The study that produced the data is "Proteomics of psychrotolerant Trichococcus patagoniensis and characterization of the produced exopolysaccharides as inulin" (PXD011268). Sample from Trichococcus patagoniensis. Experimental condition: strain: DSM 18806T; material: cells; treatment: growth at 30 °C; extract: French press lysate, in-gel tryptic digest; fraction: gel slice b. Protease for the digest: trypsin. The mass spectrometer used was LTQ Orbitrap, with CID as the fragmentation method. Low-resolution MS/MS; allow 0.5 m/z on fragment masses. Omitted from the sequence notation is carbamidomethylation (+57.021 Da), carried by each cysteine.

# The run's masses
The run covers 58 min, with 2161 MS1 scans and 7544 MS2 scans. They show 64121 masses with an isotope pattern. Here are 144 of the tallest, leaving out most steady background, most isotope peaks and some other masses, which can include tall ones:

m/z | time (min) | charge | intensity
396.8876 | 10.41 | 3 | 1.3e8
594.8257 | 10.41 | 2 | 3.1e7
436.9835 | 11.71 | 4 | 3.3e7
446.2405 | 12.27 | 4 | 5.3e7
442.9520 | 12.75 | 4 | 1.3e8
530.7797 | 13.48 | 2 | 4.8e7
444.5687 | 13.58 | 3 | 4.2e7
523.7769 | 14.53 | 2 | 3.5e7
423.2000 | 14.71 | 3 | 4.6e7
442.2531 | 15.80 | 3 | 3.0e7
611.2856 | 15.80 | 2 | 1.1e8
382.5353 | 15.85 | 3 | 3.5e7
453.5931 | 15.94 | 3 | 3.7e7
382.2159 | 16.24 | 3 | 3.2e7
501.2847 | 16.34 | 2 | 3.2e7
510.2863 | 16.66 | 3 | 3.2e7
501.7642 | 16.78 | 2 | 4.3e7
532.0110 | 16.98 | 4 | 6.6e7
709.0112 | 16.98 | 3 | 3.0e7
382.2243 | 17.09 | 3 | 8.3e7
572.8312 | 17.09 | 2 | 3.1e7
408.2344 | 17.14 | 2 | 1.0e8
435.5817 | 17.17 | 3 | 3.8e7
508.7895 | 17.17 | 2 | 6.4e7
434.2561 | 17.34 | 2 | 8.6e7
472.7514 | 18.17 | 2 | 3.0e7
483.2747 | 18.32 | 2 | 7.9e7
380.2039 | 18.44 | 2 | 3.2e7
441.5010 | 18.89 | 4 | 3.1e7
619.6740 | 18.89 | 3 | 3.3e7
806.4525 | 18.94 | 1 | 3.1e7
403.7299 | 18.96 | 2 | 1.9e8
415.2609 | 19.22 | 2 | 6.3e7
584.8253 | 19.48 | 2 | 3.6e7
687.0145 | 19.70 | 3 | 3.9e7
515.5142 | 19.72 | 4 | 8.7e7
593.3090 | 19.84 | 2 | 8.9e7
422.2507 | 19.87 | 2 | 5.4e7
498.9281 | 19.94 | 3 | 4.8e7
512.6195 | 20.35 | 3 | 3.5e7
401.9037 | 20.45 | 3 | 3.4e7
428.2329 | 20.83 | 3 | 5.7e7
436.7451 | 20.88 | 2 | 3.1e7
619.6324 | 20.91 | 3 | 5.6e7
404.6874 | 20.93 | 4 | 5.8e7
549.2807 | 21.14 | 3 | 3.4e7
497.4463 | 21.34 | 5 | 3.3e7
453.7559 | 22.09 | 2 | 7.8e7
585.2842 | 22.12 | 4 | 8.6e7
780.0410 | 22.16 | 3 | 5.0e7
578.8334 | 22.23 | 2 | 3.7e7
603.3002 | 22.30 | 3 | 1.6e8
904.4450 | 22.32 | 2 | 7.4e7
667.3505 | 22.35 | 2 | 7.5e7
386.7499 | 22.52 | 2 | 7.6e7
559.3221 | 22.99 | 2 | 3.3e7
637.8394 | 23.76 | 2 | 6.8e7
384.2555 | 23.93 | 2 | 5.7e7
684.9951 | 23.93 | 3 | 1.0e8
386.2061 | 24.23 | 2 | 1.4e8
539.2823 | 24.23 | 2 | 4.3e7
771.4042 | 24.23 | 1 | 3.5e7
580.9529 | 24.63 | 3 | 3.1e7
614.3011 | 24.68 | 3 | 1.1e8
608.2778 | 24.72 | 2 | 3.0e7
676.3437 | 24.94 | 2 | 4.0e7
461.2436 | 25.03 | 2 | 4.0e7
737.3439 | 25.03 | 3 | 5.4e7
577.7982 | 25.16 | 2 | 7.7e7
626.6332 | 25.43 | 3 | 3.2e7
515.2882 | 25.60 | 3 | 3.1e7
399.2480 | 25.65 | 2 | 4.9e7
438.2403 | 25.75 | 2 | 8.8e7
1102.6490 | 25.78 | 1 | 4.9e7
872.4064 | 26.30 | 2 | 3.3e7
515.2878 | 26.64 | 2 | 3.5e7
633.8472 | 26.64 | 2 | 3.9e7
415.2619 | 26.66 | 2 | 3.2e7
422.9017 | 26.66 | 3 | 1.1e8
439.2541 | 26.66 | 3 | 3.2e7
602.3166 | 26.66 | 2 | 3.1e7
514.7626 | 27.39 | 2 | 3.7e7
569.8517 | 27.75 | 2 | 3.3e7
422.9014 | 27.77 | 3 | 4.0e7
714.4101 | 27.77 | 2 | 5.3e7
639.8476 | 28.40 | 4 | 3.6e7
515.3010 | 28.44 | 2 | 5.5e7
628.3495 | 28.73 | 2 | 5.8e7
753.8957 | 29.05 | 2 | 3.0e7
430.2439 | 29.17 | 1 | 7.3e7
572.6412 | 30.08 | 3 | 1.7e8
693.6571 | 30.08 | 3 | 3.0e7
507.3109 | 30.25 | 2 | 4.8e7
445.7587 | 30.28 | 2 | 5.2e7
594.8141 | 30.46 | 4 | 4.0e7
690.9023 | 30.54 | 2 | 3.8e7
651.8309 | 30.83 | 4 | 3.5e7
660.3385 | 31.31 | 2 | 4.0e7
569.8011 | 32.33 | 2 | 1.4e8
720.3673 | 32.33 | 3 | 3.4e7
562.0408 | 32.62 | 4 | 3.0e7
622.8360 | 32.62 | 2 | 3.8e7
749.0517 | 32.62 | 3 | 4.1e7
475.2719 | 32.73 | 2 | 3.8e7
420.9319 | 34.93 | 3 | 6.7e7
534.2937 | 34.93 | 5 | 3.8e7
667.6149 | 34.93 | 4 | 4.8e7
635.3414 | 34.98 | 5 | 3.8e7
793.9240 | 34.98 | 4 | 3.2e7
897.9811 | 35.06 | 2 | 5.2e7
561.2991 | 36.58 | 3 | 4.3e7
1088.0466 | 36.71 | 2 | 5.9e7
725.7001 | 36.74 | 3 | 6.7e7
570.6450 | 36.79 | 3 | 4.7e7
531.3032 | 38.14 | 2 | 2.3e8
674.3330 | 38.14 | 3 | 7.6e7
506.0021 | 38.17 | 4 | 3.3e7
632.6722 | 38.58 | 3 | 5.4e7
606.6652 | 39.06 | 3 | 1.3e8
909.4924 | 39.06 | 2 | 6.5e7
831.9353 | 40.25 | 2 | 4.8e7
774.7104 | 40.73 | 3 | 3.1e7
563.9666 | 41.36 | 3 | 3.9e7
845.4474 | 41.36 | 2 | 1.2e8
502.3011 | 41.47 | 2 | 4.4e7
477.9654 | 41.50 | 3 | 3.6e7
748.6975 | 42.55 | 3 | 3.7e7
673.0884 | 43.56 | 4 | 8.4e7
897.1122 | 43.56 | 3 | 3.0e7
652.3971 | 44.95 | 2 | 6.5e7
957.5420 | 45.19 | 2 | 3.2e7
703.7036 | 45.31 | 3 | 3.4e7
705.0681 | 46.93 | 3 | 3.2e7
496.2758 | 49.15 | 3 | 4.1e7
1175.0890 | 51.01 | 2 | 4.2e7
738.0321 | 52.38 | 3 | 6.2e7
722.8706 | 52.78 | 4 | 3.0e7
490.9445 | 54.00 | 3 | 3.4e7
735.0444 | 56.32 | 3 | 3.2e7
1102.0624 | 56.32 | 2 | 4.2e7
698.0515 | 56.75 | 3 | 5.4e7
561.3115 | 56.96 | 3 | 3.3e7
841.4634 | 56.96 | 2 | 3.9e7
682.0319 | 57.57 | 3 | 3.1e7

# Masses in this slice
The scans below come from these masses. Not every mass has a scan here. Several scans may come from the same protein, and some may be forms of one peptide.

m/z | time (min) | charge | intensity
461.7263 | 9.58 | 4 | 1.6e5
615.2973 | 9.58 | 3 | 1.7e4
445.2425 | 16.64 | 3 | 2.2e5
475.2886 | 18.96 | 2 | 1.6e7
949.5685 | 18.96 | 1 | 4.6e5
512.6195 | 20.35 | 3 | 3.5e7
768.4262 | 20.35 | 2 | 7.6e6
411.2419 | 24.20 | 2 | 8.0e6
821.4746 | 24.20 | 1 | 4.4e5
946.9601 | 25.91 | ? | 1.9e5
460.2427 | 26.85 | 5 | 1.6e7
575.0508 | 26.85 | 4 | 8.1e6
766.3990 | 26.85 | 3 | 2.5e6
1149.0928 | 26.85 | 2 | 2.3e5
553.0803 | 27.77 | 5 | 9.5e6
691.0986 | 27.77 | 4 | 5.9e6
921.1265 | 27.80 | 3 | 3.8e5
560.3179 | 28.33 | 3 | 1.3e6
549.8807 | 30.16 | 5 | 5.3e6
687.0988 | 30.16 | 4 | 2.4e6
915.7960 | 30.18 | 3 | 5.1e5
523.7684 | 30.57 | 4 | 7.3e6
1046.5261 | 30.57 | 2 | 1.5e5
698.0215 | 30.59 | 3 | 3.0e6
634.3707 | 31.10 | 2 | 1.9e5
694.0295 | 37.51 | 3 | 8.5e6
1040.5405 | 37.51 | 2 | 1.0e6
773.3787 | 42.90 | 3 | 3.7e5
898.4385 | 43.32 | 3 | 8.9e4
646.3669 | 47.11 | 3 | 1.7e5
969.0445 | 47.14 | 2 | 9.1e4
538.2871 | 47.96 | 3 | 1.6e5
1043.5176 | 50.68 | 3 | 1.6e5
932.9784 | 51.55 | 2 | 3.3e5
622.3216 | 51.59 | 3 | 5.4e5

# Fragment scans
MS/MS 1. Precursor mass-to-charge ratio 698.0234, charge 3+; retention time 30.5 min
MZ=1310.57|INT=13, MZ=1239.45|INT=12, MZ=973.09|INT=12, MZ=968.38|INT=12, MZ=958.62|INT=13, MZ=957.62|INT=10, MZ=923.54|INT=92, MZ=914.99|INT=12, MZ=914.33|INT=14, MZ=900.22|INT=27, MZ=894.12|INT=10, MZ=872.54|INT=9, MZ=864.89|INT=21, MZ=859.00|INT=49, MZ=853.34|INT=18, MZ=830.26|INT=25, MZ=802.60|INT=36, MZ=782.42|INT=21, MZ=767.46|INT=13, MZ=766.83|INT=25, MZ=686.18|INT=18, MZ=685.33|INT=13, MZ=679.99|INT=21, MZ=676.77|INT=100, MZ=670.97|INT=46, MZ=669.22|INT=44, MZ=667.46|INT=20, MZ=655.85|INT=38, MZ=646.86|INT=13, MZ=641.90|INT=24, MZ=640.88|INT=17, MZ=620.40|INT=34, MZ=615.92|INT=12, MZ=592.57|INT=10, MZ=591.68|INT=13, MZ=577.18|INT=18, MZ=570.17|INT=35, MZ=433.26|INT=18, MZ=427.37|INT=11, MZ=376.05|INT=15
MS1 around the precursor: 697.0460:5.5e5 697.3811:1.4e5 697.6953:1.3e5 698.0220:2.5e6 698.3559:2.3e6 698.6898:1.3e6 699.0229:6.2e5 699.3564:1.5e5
Fragment assignments:
m/z 376.05: b3 or y4
m/z 427.37: y9 2+
m/z 433.26: y5
m/z 570.17: y6
m/z 577.18: y12 2+
m/z 615.92: y18 3+
m/z 620.40: b11 2+
m/z 641.90: y13 2+
m/z 646.86: b12-H2O 2+
m/z 655.85: b12 2+
m/z 669.22: y7
m/z 766.83: y15 2+
m/z 782.42: y8
m/z 802.60: y16 2+
m/z 830.26: b15 2+
m/z 853.34: y9
m/z 859.00: y17 2+ or b16 2+
m/z 914.33: y18-H2O 2+
m/z 923.54: y18 2+
m/z 968.38: y10
m/z 973.09: y19 2+
m/z 1239.45: b11
m/z 1310.57: b12
Candidate: M[+15.9949]VEIAHLENADAIVHGATGK - near certain, 99%
Source protein: Argininosuccinate synthase (argG, A0A2T5IMJ8)

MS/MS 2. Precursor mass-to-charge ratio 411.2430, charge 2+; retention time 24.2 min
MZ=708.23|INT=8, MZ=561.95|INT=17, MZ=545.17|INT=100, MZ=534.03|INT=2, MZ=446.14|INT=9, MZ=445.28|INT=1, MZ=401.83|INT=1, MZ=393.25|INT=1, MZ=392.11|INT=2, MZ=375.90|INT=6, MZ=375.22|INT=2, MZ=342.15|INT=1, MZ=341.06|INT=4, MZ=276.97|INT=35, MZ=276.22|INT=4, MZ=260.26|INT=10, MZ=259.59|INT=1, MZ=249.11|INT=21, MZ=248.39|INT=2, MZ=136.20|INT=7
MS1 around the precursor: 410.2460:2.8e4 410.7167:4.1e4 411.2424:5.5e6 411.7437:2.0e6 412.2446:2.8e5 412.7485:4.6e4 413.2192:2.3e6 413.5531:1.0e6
Fragment assignments:
m/z 249.11: a2
m/z 260.26: y2
m/z 276.97: b2
m/z 375.22: y3
m/z 375.90: b3
m/z 446.14: y4
m/z 545.17: y5
m/z 561.95: b5
m/z 708.23: y6
Candidate: LYVADLK - near certain, 99%
Source protein: Argininosuccinate synthase (argG, A0A2T5IMJ8)

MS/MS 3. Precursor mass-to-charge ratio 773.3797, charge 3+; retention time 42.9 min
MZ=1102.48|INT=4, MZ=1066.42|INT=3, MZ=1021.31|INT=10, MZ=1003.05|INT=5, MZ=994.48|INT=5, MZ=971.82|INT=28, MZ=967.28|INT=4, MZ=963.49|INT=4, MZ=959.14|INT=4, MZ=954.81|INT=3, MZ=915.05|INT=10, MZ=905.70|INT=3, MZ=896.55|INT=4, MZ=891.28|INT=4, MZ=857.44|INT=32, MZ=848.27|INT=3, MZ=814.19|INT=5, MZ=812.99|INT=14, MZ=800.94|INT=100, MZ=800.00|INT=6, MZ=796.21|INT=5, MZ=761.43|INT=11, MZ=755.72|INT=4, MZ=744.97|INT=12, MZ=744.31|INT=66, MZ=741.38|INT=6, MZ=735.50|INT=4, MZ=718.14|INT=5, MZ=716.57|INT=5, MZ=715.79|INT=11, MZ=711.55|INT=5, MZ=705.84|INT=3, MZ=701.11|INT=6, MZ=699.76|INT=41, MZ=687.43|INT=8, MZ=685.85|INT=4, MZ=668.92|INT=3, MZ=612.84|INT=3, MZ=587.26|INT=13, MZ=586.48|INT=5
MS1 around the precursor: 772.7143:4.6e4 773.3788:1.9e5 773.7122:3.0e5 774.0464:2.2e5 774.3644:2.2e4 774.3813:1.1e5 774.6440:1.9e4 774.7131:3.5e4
Fragment assignments:
m/z 587.26: b5-H2O
m/z 687.43: y5 or y11 2+
m/z 715.79: y12 2+
m/z 744.31: y13 2+
m/z 800.94: y14 2+
m/z 857.44: y15 2+
m/z 915.05: y16 2+
m/z 971.82: y17 2+
m/z 1021.31: y18 2+
Candidate: EFVNDILGGNDDITKFEYTK - very likely, 90%
Source protein: L-threonine dehydratase (ilvA, A0A2T5IKX1)

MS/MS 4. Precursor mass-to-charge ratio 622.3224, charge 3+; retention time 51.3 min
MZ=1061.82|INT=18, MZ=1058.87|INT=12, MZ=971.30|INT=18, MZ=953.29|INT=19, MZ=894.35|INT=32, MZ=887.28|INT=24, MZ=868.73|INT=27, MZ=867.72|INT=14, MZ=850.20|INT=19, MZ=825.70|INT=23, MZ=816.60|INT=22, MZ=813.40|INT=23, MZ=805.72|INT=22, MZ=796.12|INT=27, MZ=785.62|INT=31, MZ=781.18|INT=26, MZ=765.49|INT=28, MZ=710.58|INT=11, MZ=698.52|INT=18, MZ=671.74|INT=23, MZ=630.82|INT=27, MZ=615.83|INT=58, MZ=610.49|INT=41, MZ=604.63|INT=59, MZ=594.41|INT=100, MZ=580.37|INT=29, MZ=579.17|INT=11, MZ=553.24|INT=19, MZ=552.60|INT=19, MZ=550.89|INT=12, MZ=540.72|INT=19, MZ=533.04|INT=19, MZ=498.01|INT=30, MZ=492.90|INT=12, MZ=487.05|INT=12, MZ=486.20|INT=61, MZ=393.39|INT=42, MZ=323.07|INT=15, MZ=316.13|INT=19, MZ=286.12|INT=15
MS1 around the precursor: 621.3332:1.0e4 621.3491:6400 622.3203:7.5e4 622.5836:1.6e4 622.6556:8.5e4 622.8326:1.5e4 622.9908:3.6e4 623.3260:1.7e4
Fragment assignments:
m/z 393.39: y8 2+
m/z 486.20: y9 2+
m/z 540.72: b8 2+
m/z 580.37: b9-H2O 2+
m/z 630.82: b10-H2O 2+
m/z 781.18: b6
m/z 785.62: y8
m/z 796.12: b13 2+
m/z 868.73: y15 2+
m/z 894.35: b7
m/z 971.30: y9
Candidate: EFVEEFIWPTLQAGAK - very likely, 90%
Source protein: Argininosuccinate synthase (argG, A0A2T5IMJ8)

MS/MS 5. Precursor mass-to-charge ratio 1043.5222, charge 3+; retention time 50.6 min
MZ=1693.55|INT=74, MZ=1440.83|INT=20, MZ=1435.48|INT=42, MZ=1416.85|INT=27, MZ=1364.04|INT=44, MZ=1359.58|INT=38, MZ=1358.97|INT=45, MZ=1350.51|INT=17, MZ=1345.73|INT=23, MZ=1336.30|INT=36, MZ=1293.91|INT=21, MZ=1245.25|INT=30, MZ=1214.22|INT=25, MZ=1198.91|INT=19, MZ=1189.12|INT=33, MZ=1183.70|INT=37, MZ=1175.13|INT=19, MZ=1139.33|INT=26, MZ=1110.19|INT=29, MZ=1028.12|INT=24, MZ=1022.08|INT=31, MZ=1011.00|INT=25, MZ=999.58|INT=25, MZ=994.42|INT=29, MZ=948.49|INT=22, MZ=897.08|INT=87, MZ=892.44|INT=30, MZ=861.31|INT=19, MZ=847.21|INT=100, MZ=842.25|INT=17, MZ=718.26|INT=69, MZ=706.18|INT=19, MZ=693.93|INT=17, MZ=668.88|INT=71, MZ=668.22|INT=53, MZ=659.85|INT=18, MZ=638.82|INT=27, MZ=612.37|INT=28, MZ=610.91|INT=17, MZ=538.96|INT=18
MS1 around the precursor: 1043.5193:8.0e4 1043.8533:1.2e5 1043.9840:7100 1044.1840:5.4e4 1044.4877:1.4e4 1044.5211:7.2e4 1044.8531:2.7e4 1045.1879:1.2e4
Fragment assignments:
m/z 612.37: b10 2+
m/z 668.22: b5
m/z 668.88: b11 2+
m/z 718.26: b12 2+
m/z 847.21: y15 2+
m/z 897.08: y16 2+
m/z 1110.19: b9
m/z 1183.70: y10
m/z 1189.12: b21 2+
m/z 1245.25: b22 2+
m/z 1293.91: b23-H2O 2+
m/z 1336.30: b11
m/z 1350.51: b24-H2O 2+
m/z 1359.58: b24 2+
m/z 1435.48: b12
m/z 1440.83: b25 2+
m/z 1693.55: y15
Candidate: HCQQNVDDILLVPEGQVCGTIIDLYTK - very likely, 90%
Source protein: L-threonine dehydratase (ilvA, A0A2T5IKX1)

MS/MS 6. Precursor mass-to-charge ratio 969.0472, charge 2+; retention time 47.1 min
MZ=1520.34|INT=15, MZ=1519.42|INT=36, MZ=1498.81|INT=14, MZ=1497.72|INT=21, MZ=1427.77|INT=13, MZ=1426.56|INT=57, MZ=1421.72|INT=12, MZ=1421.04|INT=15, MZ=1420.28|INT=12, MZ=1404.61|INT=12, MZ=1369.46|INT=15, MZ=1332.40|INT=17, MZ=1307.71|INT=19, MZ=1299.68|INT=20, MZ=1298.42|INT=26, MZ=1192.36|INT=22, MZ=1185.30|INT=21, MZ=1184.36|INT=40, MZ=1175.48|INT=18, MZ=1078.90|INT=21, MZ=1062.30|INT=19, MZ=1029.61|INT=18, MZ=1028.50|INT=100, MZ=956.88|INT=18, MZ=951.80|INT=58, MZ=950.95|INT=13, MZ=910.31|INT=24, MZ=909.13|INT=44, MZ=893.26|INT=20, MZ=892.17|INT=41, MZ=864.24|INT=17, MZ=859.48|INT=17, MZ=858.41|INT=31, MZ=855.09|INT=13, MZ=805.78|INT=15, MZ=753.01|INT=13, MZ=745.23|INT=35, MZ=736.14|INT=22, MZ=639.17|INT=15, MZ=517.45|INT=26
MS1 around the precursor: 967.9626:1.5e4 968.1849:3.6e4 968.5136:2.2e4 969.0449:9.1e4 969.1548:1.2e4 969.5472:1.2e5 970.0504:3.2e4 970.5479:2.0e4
Fragment assignments:
m/z 639.17: b7
m/z 736.14: b8-NH3
m/z 745.23: y6
m/z 805.78: y16 2+
m/z 858.41: y7
m/z 859.48: y7 isotope
m/z 909.13: b10
m/z 910.31: b10 isotope
m/z 1028.50: y9
m/z 1029.61: y9 isotope
m/z 1062.30: b12-NH3
m/z 1175.48: b13-NH3
m/z 1184.36: y11
m/z 1185.30: y11 isotope
m/z 1192.36: b13
m/z 1298.42: y12
m/z 1307.71: b14
m/z 1369.46: y13
m/z 1426.56: y14
m/z 1497.72: y15
m/z 1498.81: y15 isotope
Candidate: LNVIAGANGVGIIDIVENR - near certain, 99%
Source protein: Argininosuccinate synthase (argG, A0A2T5IMJ8)

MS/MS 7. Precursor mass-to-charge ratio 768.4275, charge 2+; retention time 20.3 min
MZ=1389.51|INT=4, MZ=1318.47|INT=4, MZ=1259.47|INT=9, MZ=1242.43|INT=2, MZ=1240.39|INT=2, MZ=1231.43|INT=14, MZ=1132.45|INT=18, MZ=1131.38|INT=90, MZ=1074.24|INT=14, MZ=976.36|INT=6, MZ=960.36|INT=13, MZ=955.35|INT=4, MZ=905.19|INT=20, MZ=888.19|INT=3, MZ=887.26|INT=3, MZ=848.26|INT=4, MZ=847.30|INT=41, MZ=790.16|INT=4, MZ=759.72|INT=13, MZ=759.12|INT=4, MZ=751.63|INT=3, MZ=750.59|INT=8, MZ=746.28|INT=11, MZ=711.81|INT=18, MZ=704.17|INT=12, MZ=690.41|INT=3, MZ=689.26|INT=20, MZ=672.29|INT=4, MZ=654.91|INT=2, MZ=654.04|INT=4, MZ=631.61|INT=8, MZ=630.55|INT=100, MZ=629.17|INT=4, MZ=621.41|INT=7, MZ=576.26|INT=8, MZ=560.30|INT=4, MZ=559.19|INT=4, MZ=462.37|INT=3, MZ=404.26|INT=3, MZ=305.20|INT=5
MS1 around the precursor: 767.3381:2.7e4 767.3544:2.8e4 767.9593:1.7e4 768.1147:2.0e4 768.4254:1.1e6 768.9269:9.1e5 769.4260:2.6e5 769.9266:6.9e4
Fragment assignments:
m/z 305.20: y3
m/z 404.26: y4
m/z 559.19: b5-NH3
m/z 560.30: y6
m/z 576.26: b5
m/z 630.55: y13 2+
m/z 672.29: b6-NH3
m/z 689.26: b6
m/z 690.41: b6 isotope
m/z 711.81: y14 2+
m/z 746.28: y8
m/z 790.16: b7
m/z 847.30: y9
m/z 848.26: y9 isotope
m/z 887.26: b8-H2O
m/z 888.19: b8-NH3
m/z 905.19: b8
m/z 960.36: y10
m/z 976.36: b9
m/z 1074.24: y11
m/z 1131.38: y12
m/z 1231.43: b12
m/z 1242.43: y13-NH3
m/z 1259.47: y13
m/z 1318.47: b13
m/z 1389.51: b14
Candidate: LYKGNITDAGVVSAK - near certain, 99%
Source protein: Argininosuccinate synthase (argG, A0A2T5IMJ8)

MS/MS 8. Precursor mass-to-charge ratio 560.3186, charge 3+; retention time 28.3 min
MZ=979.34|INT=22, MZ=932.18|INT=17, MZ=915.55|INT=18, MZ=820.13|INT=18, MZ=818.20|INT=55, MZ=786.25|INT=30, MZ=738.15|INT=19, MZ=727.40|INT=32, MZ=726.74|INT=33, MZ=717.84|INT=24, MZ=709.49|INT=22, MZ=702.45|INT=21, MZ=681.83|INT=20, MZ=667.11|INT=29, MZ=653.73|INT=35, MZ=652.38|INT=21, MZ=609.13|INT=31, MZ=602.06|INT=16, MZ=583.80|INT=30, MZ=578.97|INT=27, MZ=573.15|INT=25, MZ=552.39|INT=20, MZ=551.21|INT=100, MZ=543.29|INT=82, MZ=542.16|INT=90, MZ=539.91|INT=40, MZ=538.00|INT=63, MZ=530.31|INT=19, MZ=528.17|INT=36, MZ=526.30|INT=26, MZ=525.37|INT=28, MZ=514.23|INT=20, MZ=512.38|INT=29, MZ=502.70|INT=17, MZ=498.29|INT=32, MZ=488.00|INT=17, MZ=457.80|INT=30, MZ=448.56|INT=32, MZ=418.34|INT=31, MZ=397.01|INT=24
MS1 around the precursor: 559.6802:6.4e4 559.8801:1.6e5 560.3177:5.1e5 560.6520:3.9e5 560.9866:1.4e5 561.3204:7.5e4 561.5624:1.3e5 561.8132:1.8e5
Fragment assignments: no ion series assigned
Candidate: not identified

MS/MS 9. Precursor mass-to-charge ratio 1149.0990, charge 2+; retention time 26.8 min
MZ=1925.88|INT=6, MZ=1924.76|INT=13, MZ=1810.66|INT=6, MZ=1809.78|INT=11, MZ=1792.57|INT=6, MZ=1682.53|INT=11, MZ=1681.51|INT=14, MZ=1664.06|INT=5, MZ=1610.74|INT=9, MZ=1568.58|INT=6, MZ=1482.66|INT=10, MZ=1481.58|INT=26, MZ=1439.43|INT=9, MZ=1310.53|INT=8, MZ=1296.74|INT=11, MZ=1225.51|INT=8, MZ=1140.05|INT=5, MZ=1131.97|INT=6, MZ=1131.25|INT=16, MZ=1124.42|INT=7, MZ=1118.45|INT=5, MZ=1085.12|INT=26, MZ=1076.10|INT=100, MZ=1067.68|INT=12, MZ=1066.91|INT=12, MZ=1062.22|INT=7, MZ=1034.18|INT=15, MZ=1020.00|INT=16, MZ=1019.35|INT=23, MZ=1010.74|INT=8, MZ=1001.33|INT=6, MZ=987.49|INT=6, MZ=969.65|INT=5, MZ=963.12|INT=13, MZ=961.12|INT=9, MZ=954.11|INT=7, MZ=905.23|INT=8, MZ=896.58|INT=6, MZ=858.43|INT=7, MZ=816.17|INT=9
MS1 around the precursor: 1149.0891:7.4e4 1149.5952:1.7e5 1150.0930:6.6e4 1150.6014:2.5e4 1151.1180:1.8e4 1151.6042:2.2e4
Fragment assignments:
m/z 816.17: b7
m/z 858.43: y7
m/z 961.12: y17-H2O 2+
m/z 963.12: b17 2+
m/z 987.49: y8
m/z 1001.33: b9
m/z 1019.35: b18 2+
m/z 1034.18: y18 2+
m/z 1076.10: b19 2+
m/z 1124.42: y9
m/z 1140.05: p-H2O 2+
m/z 1225.51: y10
m/z 1296.74: y11
m/z 1310.53: b12
m/z 1439.43: b13
m/z 1481.58: y13
m/z 1482.66: y13 isotope
m/z 1568.58: b14
m/z 1610.74: y14
m/z 1681.51: b15 or y15
m/z 1809.78: y16 or b16
m/z 1924.76: b17
m/z 1925.88: b17 isotope
Candidate: VMKEQAEGQATHEELKDLLK - near certain, 99%
Source protein: Argininosuccinate synthase (argG, A0A2T5IMJ8)

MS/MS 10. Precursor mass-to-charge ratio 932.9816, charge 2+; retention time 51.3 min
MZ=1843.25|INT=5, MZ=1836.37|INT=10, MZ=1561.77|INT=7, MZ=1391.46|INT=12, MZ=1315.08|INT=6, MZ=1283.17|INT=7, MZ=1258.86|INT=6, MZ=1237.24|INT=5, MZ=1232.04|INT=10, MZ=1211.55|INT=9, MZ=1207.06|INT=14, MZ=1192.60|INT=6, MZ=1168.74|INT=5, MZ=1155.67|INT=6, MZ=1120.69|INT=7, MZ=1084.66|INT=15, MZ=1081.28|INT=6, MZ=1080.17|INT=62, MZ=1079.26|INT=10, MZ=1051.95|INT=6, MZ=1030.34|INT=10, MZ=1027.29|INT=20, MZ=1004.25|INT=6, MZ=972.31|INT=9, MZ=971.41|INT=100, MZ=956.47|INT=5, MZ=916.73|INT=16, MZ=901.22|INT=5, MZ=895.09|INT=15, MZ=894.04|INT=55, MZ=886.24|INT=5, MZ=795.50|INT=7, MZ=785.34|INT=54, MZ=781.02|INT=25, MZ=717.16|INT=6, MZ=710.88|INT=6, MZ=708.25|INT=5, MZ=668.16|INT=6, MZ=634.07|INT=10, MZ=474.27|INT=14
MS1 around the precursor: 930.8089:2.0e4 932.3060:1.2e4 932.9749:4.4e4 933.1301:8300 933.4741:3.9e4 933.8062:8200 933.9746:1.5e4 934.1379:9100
The same neutral mass as scan 4, at another charge and at about the same time. The peaks in common include scan 4's b6, b7, y8 and y9.
Fragment assignments:
m/z 474.27: y5
m/z 634.07: b5
m/z 781.02: b6
m/z 785.34: y8
m/z 894.04: b7
m/z 895.09: b7 isotope
m/z 971.41: y9
m/z 972.31: y9 isotope
m/z 1080.17: b8
m/z 1081.28: b8 isotope
m/z 1084.66: y10
m/z 1391.46: b11
Candidate: EFVEEFIWPTLQAGAK - very likely, 90%
Source protein: Argininosuccinate synthase (argG, A0A2T5IMJ8)

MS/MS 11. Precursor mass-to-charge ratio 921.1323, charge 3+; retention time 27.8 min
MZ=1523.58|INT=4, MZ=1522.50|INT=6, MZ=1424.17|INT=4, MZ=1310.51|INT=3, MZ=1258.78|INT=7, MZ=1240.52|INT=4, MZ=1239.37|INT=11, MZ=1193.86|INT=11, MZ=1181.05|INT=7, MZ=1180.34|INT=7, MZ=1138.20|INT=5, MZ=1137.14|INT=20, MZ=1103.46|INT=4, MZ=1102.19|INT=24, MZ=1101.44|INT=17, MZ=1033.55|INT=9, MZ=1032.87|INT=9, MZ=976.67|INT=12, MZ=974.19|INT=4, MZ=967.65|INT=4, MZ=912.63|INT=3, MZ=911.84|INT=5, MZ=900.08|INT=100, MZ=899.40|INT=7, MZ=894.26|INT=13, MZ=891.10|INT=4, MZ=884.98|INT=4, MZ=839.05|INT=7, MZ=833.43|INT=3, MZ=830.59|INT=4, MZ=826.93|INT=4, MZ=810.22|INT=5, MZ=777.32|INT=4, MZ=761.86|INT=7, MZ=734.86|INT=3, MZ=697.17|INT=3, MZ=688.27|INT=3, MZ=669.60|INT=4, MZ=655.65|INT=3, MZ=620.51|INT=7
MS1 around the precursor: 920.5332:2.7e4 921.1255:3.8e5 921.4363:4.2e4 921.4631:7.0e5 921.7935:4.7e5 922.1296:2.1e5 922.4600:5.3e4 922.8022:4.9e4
Compared with scan 1, this peptide measures about 669.33 Da heavier. Shared peaks include scan 1's b12 and b12 2+. Shifted by that mass, divided by the ion's charge: that scan's y5 to 1102.19 (y11 here), y12 2+ to 911.84 (y18 2+ here), y13 2+ to 976.67 (y19 2+ here), y15 2+ to 1101.44 (y21 2+ here), y16 2+ to 1137.14 (y22 2+ here).
Fragment assignments:
m/z 655.65: b12 2+
m/z 669.60: y13 2+
m/z 697.17: b6
m/z 810.22: b7
m/z 894.26: b17 2+
m/z 911.84: y18 2+
m/z 974.19: y9
m/z 976.67: y19 2+
m/z 1032.87: y20 2+
m/z 1101.44: y21 2+
m/z 1102.19: y11
m/z 1137.14: y22 2+
m/z 1180.34: b23 2+
m/z 1193.86: y23 2+
m/z 1239.37: y12 or b11
m/z 1310.51: b12
Candidate: M[+15.9949]VEIAHLENADAIVHGATGKGNDQVR - near certain, 99%
Source protein: Argininosuccinate synthase (argG, A0A2T5IMJ8)

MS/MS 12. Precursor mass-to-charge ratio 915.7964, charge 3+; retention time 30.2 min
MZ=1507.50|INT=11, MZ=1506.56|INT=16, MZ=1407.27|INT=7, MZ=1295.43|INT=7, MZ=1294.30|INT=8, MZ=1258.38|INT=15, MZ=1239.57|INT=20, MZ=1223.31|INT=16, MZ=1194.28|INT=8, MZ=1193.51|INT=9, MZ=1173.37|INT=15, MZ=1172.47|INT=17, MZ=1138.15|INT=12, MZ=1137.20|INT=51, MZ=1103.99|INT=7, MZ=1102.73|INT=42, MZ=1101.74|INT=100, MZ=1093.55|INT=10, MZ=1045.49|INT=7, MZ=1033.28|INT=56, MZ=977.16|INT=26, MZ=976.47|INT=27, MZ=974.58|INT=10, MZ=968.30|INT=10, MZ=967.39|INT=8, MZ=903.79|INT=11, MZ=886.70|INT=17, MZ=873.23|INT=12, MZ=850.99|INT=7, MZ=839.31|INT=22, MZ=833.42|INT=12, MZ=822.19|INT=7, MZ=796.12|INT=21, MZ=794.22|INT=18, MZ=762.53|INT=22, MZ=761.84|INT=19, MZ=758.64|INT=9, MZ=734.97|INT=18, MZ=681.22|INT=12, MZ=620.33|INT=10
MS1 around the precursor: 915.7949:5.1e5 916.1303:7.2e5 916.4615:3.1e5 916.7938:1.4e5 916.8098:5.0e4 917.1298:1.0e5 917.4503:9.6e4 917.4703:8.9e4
Against scan 11, this peptide measures about 16.01 Da lighter. The peaks in common include scan 11's y9, y19 2+, y20 2+, y21 2+, y22 2+ and y23 2+. Shifted by that mass, divided by the ion's charge: that scan's b6 to 681.22, b7 to 794.22, b12 to 1294.30, b17 2+ to 886.70, b23 2+ to 1172.47.
Fragment assignments:
m/z 620.33: y12 2+
m/z 681.22: b6
m/z 761.84: y15 2+
m/z 794.22: b7
m/z 796.12: y23 3+
m/z 822.19: b15 2+
m/z 839.31: y24 3+
m/z 850.99: b16 2+
m/z 873.23: y8
m/z 886.70: b17 2+
m/z 967.39: y19-H2O 2+
m/z 974.58: y9
m/z 976.47: y19 2+
m/z 1033.28: y20 2+
m/z 1045.49: y10
m/z 1101.74: y21 2+
m/z 1137.20: y22 2+
m/z 1172.47: b23 2+
m/z 1193.51: y23 2+
m/z 1223.31: b11
m/z 1239.57: y12
m/z 1258.38: y24 2+
m/z 1294.30: b12
m/z 1295.43: b12 isotope
m/z 1407.27: b13
m/z 1506.56: b14
m/z 1507.50: b14 isotope
Candidate: MVEIAHLENADAIVHGATGKGNDQVR - near certain, 99%
Source protein: Argininosuccinate synthase (argG, A0A2T5IMJ8)

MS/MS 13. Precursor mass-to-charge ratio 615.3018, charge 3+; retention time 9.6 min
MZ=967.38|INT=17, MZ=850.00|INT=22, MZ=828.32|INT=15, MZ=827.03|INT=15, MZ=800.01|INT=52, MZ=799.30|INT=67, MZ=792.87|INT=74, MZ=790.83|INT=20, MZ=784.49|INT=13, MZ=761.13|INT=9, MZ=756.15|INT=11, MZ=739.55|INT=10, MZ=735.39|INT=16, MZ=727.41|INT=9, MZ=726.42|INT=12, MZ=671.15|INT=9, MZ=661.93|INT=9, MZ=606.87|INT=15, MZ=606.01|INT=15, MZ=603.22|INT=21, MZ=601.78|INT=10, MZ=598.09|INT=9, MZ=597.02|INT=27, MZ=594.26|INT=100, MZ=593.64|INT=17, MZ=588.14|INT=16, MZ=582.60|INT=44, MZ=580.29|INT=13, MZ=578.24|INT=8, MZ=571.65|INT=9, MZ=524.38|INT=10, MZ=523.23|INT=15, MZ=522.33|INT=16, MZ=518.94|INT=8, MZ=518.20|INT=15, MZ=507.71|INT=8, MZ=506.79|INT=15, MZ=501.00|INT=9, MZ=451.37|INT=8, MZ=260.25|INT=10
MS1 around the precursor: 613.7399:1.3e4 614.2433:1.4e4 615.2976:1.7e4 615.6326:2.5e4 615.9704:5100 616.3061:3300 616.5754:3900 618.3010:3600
Fragment assignments:
m/z 506.79: y9 2+
m/z 518.20: y4
m/z 571.65: y10 2+
m/z 582.60: y15 3+
m/z 671.15: y12 2+
m/z 735.39: y13 2+
m/z 756.15: y6
m/z 792.87: b14 2+
m/z 799.30: y14 2+
Candidate: VM[+15.9949]KEQAEGQATHEELK - near certain, 99%
Source protein: Argininosuccinate synthase (argG, A0A2T5IMJ8)

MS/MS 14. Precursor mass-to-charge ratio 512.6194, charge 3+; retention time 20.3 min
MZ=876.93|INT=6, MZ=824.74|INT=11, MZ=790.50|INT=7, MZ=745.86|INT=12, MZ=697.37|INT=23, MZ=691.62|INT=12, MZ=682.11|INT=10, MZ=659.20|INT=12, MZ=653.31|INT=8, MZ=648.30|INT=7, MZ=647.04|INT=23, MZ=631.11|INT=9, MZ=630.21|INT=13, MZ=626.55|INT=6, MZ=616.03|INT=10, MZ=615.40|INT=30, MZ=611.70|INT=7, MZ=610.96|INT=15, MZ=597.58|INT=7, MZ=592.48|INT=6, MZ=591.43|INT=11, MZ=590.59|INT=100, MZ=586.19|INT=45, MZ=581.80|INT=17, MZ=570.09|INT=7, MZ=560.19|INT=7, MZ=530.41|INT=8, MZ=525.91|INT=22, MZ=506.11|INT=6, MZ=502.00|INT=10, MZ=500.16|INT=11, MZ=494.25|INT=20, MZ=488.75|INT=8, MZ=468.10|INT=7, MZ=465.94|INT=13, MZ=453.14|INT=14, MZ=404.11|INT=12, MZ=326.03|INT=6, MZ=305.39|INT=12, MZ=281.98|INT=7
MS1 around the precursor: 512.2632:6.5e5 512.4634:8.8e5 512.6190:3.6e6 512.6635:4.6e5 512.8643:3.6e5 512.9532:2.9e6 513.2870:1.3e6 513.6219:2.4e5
The same neutral mass as scan 7, in a different charge state and at about the same time. The peaks in common include scan 7's b7, y4, y6 and y13 2+.
Fragment assignments:
m/z 404.11: y4
m/z 453.14: b8 2+
m/z 488.75: b9 2+
m/z 560.19: y6
m/z 630.21: y13 2+
m/z 790.50: b7
Candidate: LYKGNITDAGVVSAK - very likely, 90%
Source protein: Argininosuccinate synthase (argG, A0A2T5IMJ8)

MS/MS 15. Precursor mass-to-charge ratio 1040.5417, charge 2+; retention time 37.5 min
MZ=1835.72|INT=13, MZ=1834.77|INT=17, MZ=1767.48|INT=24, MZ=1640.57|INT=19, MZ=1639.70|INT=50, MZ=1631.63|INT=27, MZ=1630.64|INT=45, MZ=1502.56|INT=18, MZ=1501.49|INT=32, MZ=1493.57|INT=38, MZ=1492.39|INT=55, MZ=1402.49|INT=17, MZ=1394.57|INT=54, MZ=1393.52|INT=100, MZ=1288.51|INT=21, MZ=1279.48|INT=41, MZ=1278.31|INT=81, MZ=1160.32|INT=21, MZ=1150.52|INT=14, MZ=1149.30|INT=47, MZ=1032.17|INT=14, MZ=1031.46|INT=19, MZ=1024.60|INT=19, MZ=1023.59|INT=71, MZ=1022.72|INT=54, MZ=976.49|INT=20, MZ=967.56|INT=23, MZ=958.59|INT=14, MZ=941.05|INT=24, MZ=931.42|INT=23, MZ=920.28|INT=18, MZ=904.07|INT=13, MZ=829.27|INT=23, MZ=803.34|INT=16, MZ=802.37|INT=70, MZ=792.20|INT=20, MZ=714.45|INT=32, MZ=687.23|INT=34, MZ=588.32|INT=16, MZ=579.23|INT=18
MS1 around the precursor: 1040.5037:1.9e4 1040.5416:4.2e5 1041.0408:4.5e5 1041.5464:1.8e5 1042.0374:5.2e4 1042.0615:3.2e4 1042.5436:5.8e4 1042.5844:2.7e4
Fragment assignments:
m/z 579.23: y5
m/z 588.32: b6
m/z 687.23: b7
m/z 792.20: y7
m/z 802.37: b8
m/z 803.34: b8 isotope
m/z 920.28: y8
m/z 931.42: b9
m/z 941.05: y17 2+
m/z 967.56: b18 2+ or y18-H2O 2+
m/z 976.49: y18 2+
m/z 1031.46: p-H2O 2+
m/z 1149.30: y10
m/z 1160.32: b11
m/z 1278.31: y11
m/z 1279.48: y11 isotope
m/z 1288.51: b12
m/z 1393.52: y12
m/z 1394.57: y12 isotope
m/z 1402.49: b13
m/z 1492.39: y13
m/z 1493.57: y13 isotope
m/z 1501.49: b14
m/z 1502.56: b14 isotope
m/z 1630.64: b15
m/z 1631.63: b15 isotope
m/z 1639.70: y14
m/z 1640.57: y14 isotope
m/z 1767.48: y16
m/z 1834.77: b17
m/z 1835.72: b17 isotope
Candidate: KALGAFVDETQQNVEGFVK - near certain, 99%
Source protein: Argininosuccinate synthase (argG, A0A2T5IMJ8)

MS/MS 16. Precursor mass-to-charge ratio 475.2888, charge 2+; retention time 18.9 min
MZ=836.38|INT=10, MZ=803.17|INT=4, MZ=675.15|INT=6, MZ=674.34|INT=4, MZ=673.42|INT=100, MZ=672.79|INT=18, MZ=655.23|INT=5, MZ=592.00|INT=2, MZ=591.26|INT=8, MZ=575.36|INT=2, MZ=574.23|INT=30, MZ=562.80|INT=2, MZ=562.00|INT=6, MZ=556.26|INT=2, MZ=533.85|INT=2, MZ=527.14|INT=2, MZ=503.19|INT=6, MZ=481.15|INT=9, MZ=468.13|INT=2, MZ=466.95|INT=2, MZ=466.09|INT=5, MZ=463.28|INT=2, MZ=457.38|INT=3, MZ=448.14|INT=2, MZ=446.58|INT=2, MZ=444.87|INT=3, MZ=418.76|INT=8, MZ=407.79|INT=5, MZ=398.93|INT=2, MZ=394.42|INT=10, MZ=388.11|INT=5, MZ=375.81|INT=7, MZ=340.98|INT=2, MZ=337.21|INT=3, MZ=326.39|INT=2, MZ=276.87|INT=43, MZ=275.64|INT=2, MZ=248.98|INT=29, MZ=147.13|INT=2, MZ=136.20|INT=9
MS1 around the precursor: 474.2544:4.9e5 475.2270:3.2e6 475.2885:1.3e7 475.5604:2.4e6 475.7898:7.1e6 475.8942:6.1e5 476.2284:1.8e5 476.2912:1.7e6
Compared with scan 2, this peptide measures about 128.09 Da heavier. Shared peaks include scan 2's b2 and b5. Moved by the same mass: that scan's y2 to 388.11 (y3 here), y3 to 503.19 (y4 here), y4 to 574.23 (y5 here), y5 to 673.42 (y6 here), y6 to 836.38 (y7 here).
Fragment assignments:
m/z 136.20: Imm-Y
m/z 248.98: a2
m/z 276.87: b2
m/z 337.21: y6 2+
m/z 388.11: y3
m/z 418.76: y7 2+
m/z 466.09: p-H2O 2+
m/z 503.19: y4
m/z 556.26: y5-H2O
m/z 562.00: b5
m/z 562.80: b5 isotope
m/z 574.23: y5
m/z 575.36: y5 isotope
m/z 655.23: y6-H2O
m/z 673.42: y6
m/z 674.34: y6 isotope
m/z 675.15: b6
m/z 803.17: b7
m/z 836.38: y7
Candidate: LYVADLKK - near certain, 99%
Source protein: Argininosuccinate synthase (argG, A0A2T5IMJ8)

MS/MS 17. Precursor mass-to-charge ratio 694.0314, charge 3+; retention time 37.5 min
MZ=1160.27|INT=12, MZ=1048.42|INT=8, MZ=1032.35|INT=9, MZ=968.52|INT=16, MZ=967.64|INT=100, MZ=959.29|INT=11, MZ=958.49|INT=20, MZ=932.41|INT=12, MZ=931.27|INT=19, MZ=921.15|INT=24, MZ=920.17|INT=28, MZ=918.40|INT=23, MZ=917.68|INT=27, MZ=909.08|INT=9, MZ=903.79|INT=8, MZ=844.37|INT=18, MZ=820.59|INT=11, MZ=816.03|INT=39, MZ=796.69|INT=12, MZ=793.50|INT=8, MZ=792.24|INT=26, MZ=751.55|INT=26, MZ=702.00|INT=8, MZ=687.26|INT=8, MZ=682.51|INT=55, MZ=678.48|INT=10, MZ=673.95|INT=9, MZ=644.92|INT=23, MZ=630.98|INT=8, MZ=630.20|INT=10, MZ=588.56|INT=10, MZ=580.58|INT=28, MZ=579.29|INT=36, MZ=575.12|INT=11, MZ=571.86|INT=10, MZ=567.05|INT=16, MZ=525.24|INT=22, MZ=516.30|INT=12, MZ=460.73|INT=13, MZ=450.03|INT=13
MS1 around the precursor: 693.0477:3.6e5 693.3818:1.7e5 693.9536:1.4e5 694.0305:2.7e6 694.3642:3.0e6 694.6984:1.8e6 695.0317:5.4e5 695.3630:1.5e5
The same neutral mass as scan 15, at another charge and at about the same time. Recurring here: scan 15's b7, b9, b11, y5, y7 and y8.
Fragment assignments:
m/z 450.03: y4
m/z 460.73: y8 2+
m/z 575.12: y10 2+
m/z 579.29: y5
m/z 580.58: b11 2+
m/z 644.92: b12 2+
m/z 687.26: b7
m/z 702.00: b13 2+
m/z 751.55: b14 2+
m/z 792.24: y7
m/z 816.03: b15 2+
m/z 820.59: y14 2+
m/z 844.37: b16 2+
m/z 917.68: b17 2+
m/z 920.17: y8
m/z 931.27: b9
m/z 932.41: b9 isotope
m/z 958.49: b18-H2O 2+
m/z 967.64: b18 2+
m/z 1032.35: b10
m/z 1048.42: y9
m/z 1160.27: b11
Candidate: KALGAFVDETQQNVEGFVK - near certain, 99%
Source protein: Argininosuccinate synthase (argG, A0A2T5IMJ8)

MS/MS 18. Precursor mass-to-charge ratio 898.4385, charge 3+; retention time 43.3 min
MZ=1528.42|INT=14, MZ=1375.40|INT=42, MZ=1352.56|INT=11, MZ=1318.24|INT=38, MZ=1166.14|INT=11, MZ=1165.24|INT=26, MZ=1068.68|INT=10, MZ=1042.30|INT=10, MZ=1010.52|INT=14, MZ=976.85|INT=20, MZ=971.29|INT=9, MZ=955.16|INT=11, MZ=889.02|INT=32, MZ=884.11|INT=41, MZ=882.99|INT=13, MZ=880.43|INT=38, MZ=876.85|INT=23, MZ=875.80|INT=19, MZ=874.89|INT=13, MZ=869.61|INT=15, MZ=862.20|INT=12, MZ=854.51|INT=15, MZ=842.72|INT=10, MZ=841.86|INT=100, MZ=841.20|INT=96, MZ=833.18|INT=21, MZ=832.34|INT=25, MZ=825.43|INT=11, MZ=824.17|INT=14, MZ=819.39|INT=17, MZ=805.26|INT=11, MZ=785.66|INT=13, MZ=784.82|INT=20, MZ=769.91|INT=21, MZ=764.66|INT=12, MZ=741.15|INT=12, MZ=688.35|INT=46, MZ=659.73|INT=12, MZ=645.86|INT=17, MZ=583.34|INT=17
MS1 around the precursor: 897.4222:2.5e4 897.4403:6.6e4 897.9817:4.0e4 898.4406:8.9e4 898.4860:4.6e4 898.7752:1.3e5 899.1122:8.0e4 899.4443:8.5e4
Fragment assignments:
m/z 583.34: y10 2+
m/z 659.73: b12 2+
m/z 688.35: y12 2+
m/z 741.15: y6
m/z 764.66: b14 2+
m/z 869.61: b16 2+
m/z 955.16: y8
m/z 976.85: b18 2+
m/z 1042.30: y19-H2O 2+
m/z 1165.24: y10
m/z 1166.14: y10 isotope
m/z 1318.24: b12
m/z 1375.40: y12
m/z 1528.42: b14
Candidate: EDEFAYAAAHNVPLPITLETNYSK - very likely, 90%
Source protein: Argininosuccinate synthase (argG, A0A2T5IMJ8)

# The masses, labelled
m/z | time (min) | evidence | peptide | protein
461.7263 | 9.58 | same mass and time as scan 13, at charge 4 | VM[+15.9949]KEQAEGQATHEELK | argG
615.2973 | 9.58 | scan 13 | VM[+15.9949]KEQAEGQATHEELK | argG
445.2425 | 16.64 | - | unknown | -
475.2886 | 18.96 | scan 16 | LYVADLKK | argG
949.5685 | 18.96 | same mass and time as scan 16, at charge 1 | LYVADLKK | argG
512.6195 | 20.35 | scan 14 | LYKGNITDAGVVSAK | argG
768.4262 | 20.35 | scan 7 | LYKGNITDAGVVSAK | argG
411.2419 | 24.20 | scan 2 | LYVADLK | argG
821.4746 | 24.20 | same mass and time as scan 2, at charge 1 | LYVADLK | argG
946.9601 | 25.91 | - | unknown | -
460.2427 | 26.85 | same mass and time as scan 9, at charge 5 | VMKEQAEGQATHEELKDLLK | argG
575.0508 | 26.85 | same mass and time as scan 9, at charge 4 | VMKEQAEGQATHEELKDLLK | argG
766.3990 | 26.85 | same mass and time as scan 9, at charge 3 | VMKEQAEGQATHEELKDLLK | argG
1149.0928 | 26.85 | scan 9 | VMKEQAEGQATHEELKDLLK | argG
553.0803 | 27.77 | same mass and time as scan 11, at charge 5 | M[+15.9949]VEIAHLENADAIVHGATGKGNDQVR | argG
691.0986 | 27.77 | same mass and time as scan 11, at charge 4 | M[+15.9949]VEIAHLENADAIVHGATGKGNDQVR | argG
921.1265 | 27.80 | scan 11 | M[+15.9949]VEIAHLENADAIVHGATGKGNDQVR | argG
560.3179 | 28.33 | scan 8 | unknown | -
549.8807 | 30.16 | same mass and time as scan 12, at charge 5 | MVEIAHLENADAIVHGATGKGNDQVR | argG
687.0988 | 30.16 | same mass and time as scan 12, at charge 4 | MVEIAHLENADAIVHGATGKGNDQVR | argG
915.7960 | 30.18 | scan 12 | MVEIAHLENADAIVHGATGKGNDQVR | argG
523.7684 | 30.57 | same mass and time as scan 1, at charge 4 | M[+15.9949]VEIAHLENADAIVHGATGK | argG
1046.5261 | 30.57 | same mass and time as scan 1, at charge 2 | M[+15.9949]VEIAHLENADAIVHGATGK | argG
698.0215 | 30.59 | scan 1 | M[+15.9949]VEIAHLENADAIVHGATGK | argG
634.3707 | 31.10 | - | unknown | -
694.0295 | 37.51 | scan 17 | KALGAFVDETQQNVEGFVK | argG
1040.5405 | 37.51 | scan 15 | KALGAFVDETQQNVEGFVK | argG
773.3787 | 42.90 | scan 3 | EFVNDILGGNDDITKFEYTK | ilvA
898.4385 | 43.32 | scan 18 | EDEFAYAAAHNVPLPITLETNYSK | argG
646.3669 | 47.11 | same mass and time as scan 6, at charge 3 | LNVIAGANGVGIIDIVENR | argG
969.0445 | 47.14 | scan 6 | LNVIAGANGVGIIDIVENR | argG
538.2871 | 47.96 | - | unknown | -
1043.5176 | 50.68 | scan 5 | HCQQNVDDILLVPEGQVCGTIIDLYTK | ilvA
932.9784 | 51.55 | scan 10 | EFVEEFIWPTLQAGAK | argG
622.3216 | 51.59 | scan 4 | EFVEEFIWPTLQAGAK | argG

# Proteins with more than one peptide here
- Scans 1, 2, 4, 6, 7, 9, 10, 11, 12, 13, 14, 15, 16, 17 and 18: 11 peptides of Argininosuccinate synthase (argG, A0A2T5IMJ8). These scans cover residues 64-87, 107-132, 159-182, 251-269, 329-347, 350-364 and 400-419 of its 419 residues.
- Scans 3 and 5: 2 peptides of L-threonine dehydratase (ilvA, A0A2T5IKX1). These scans cover residues 254-280 and 352-371 of its 420 residues.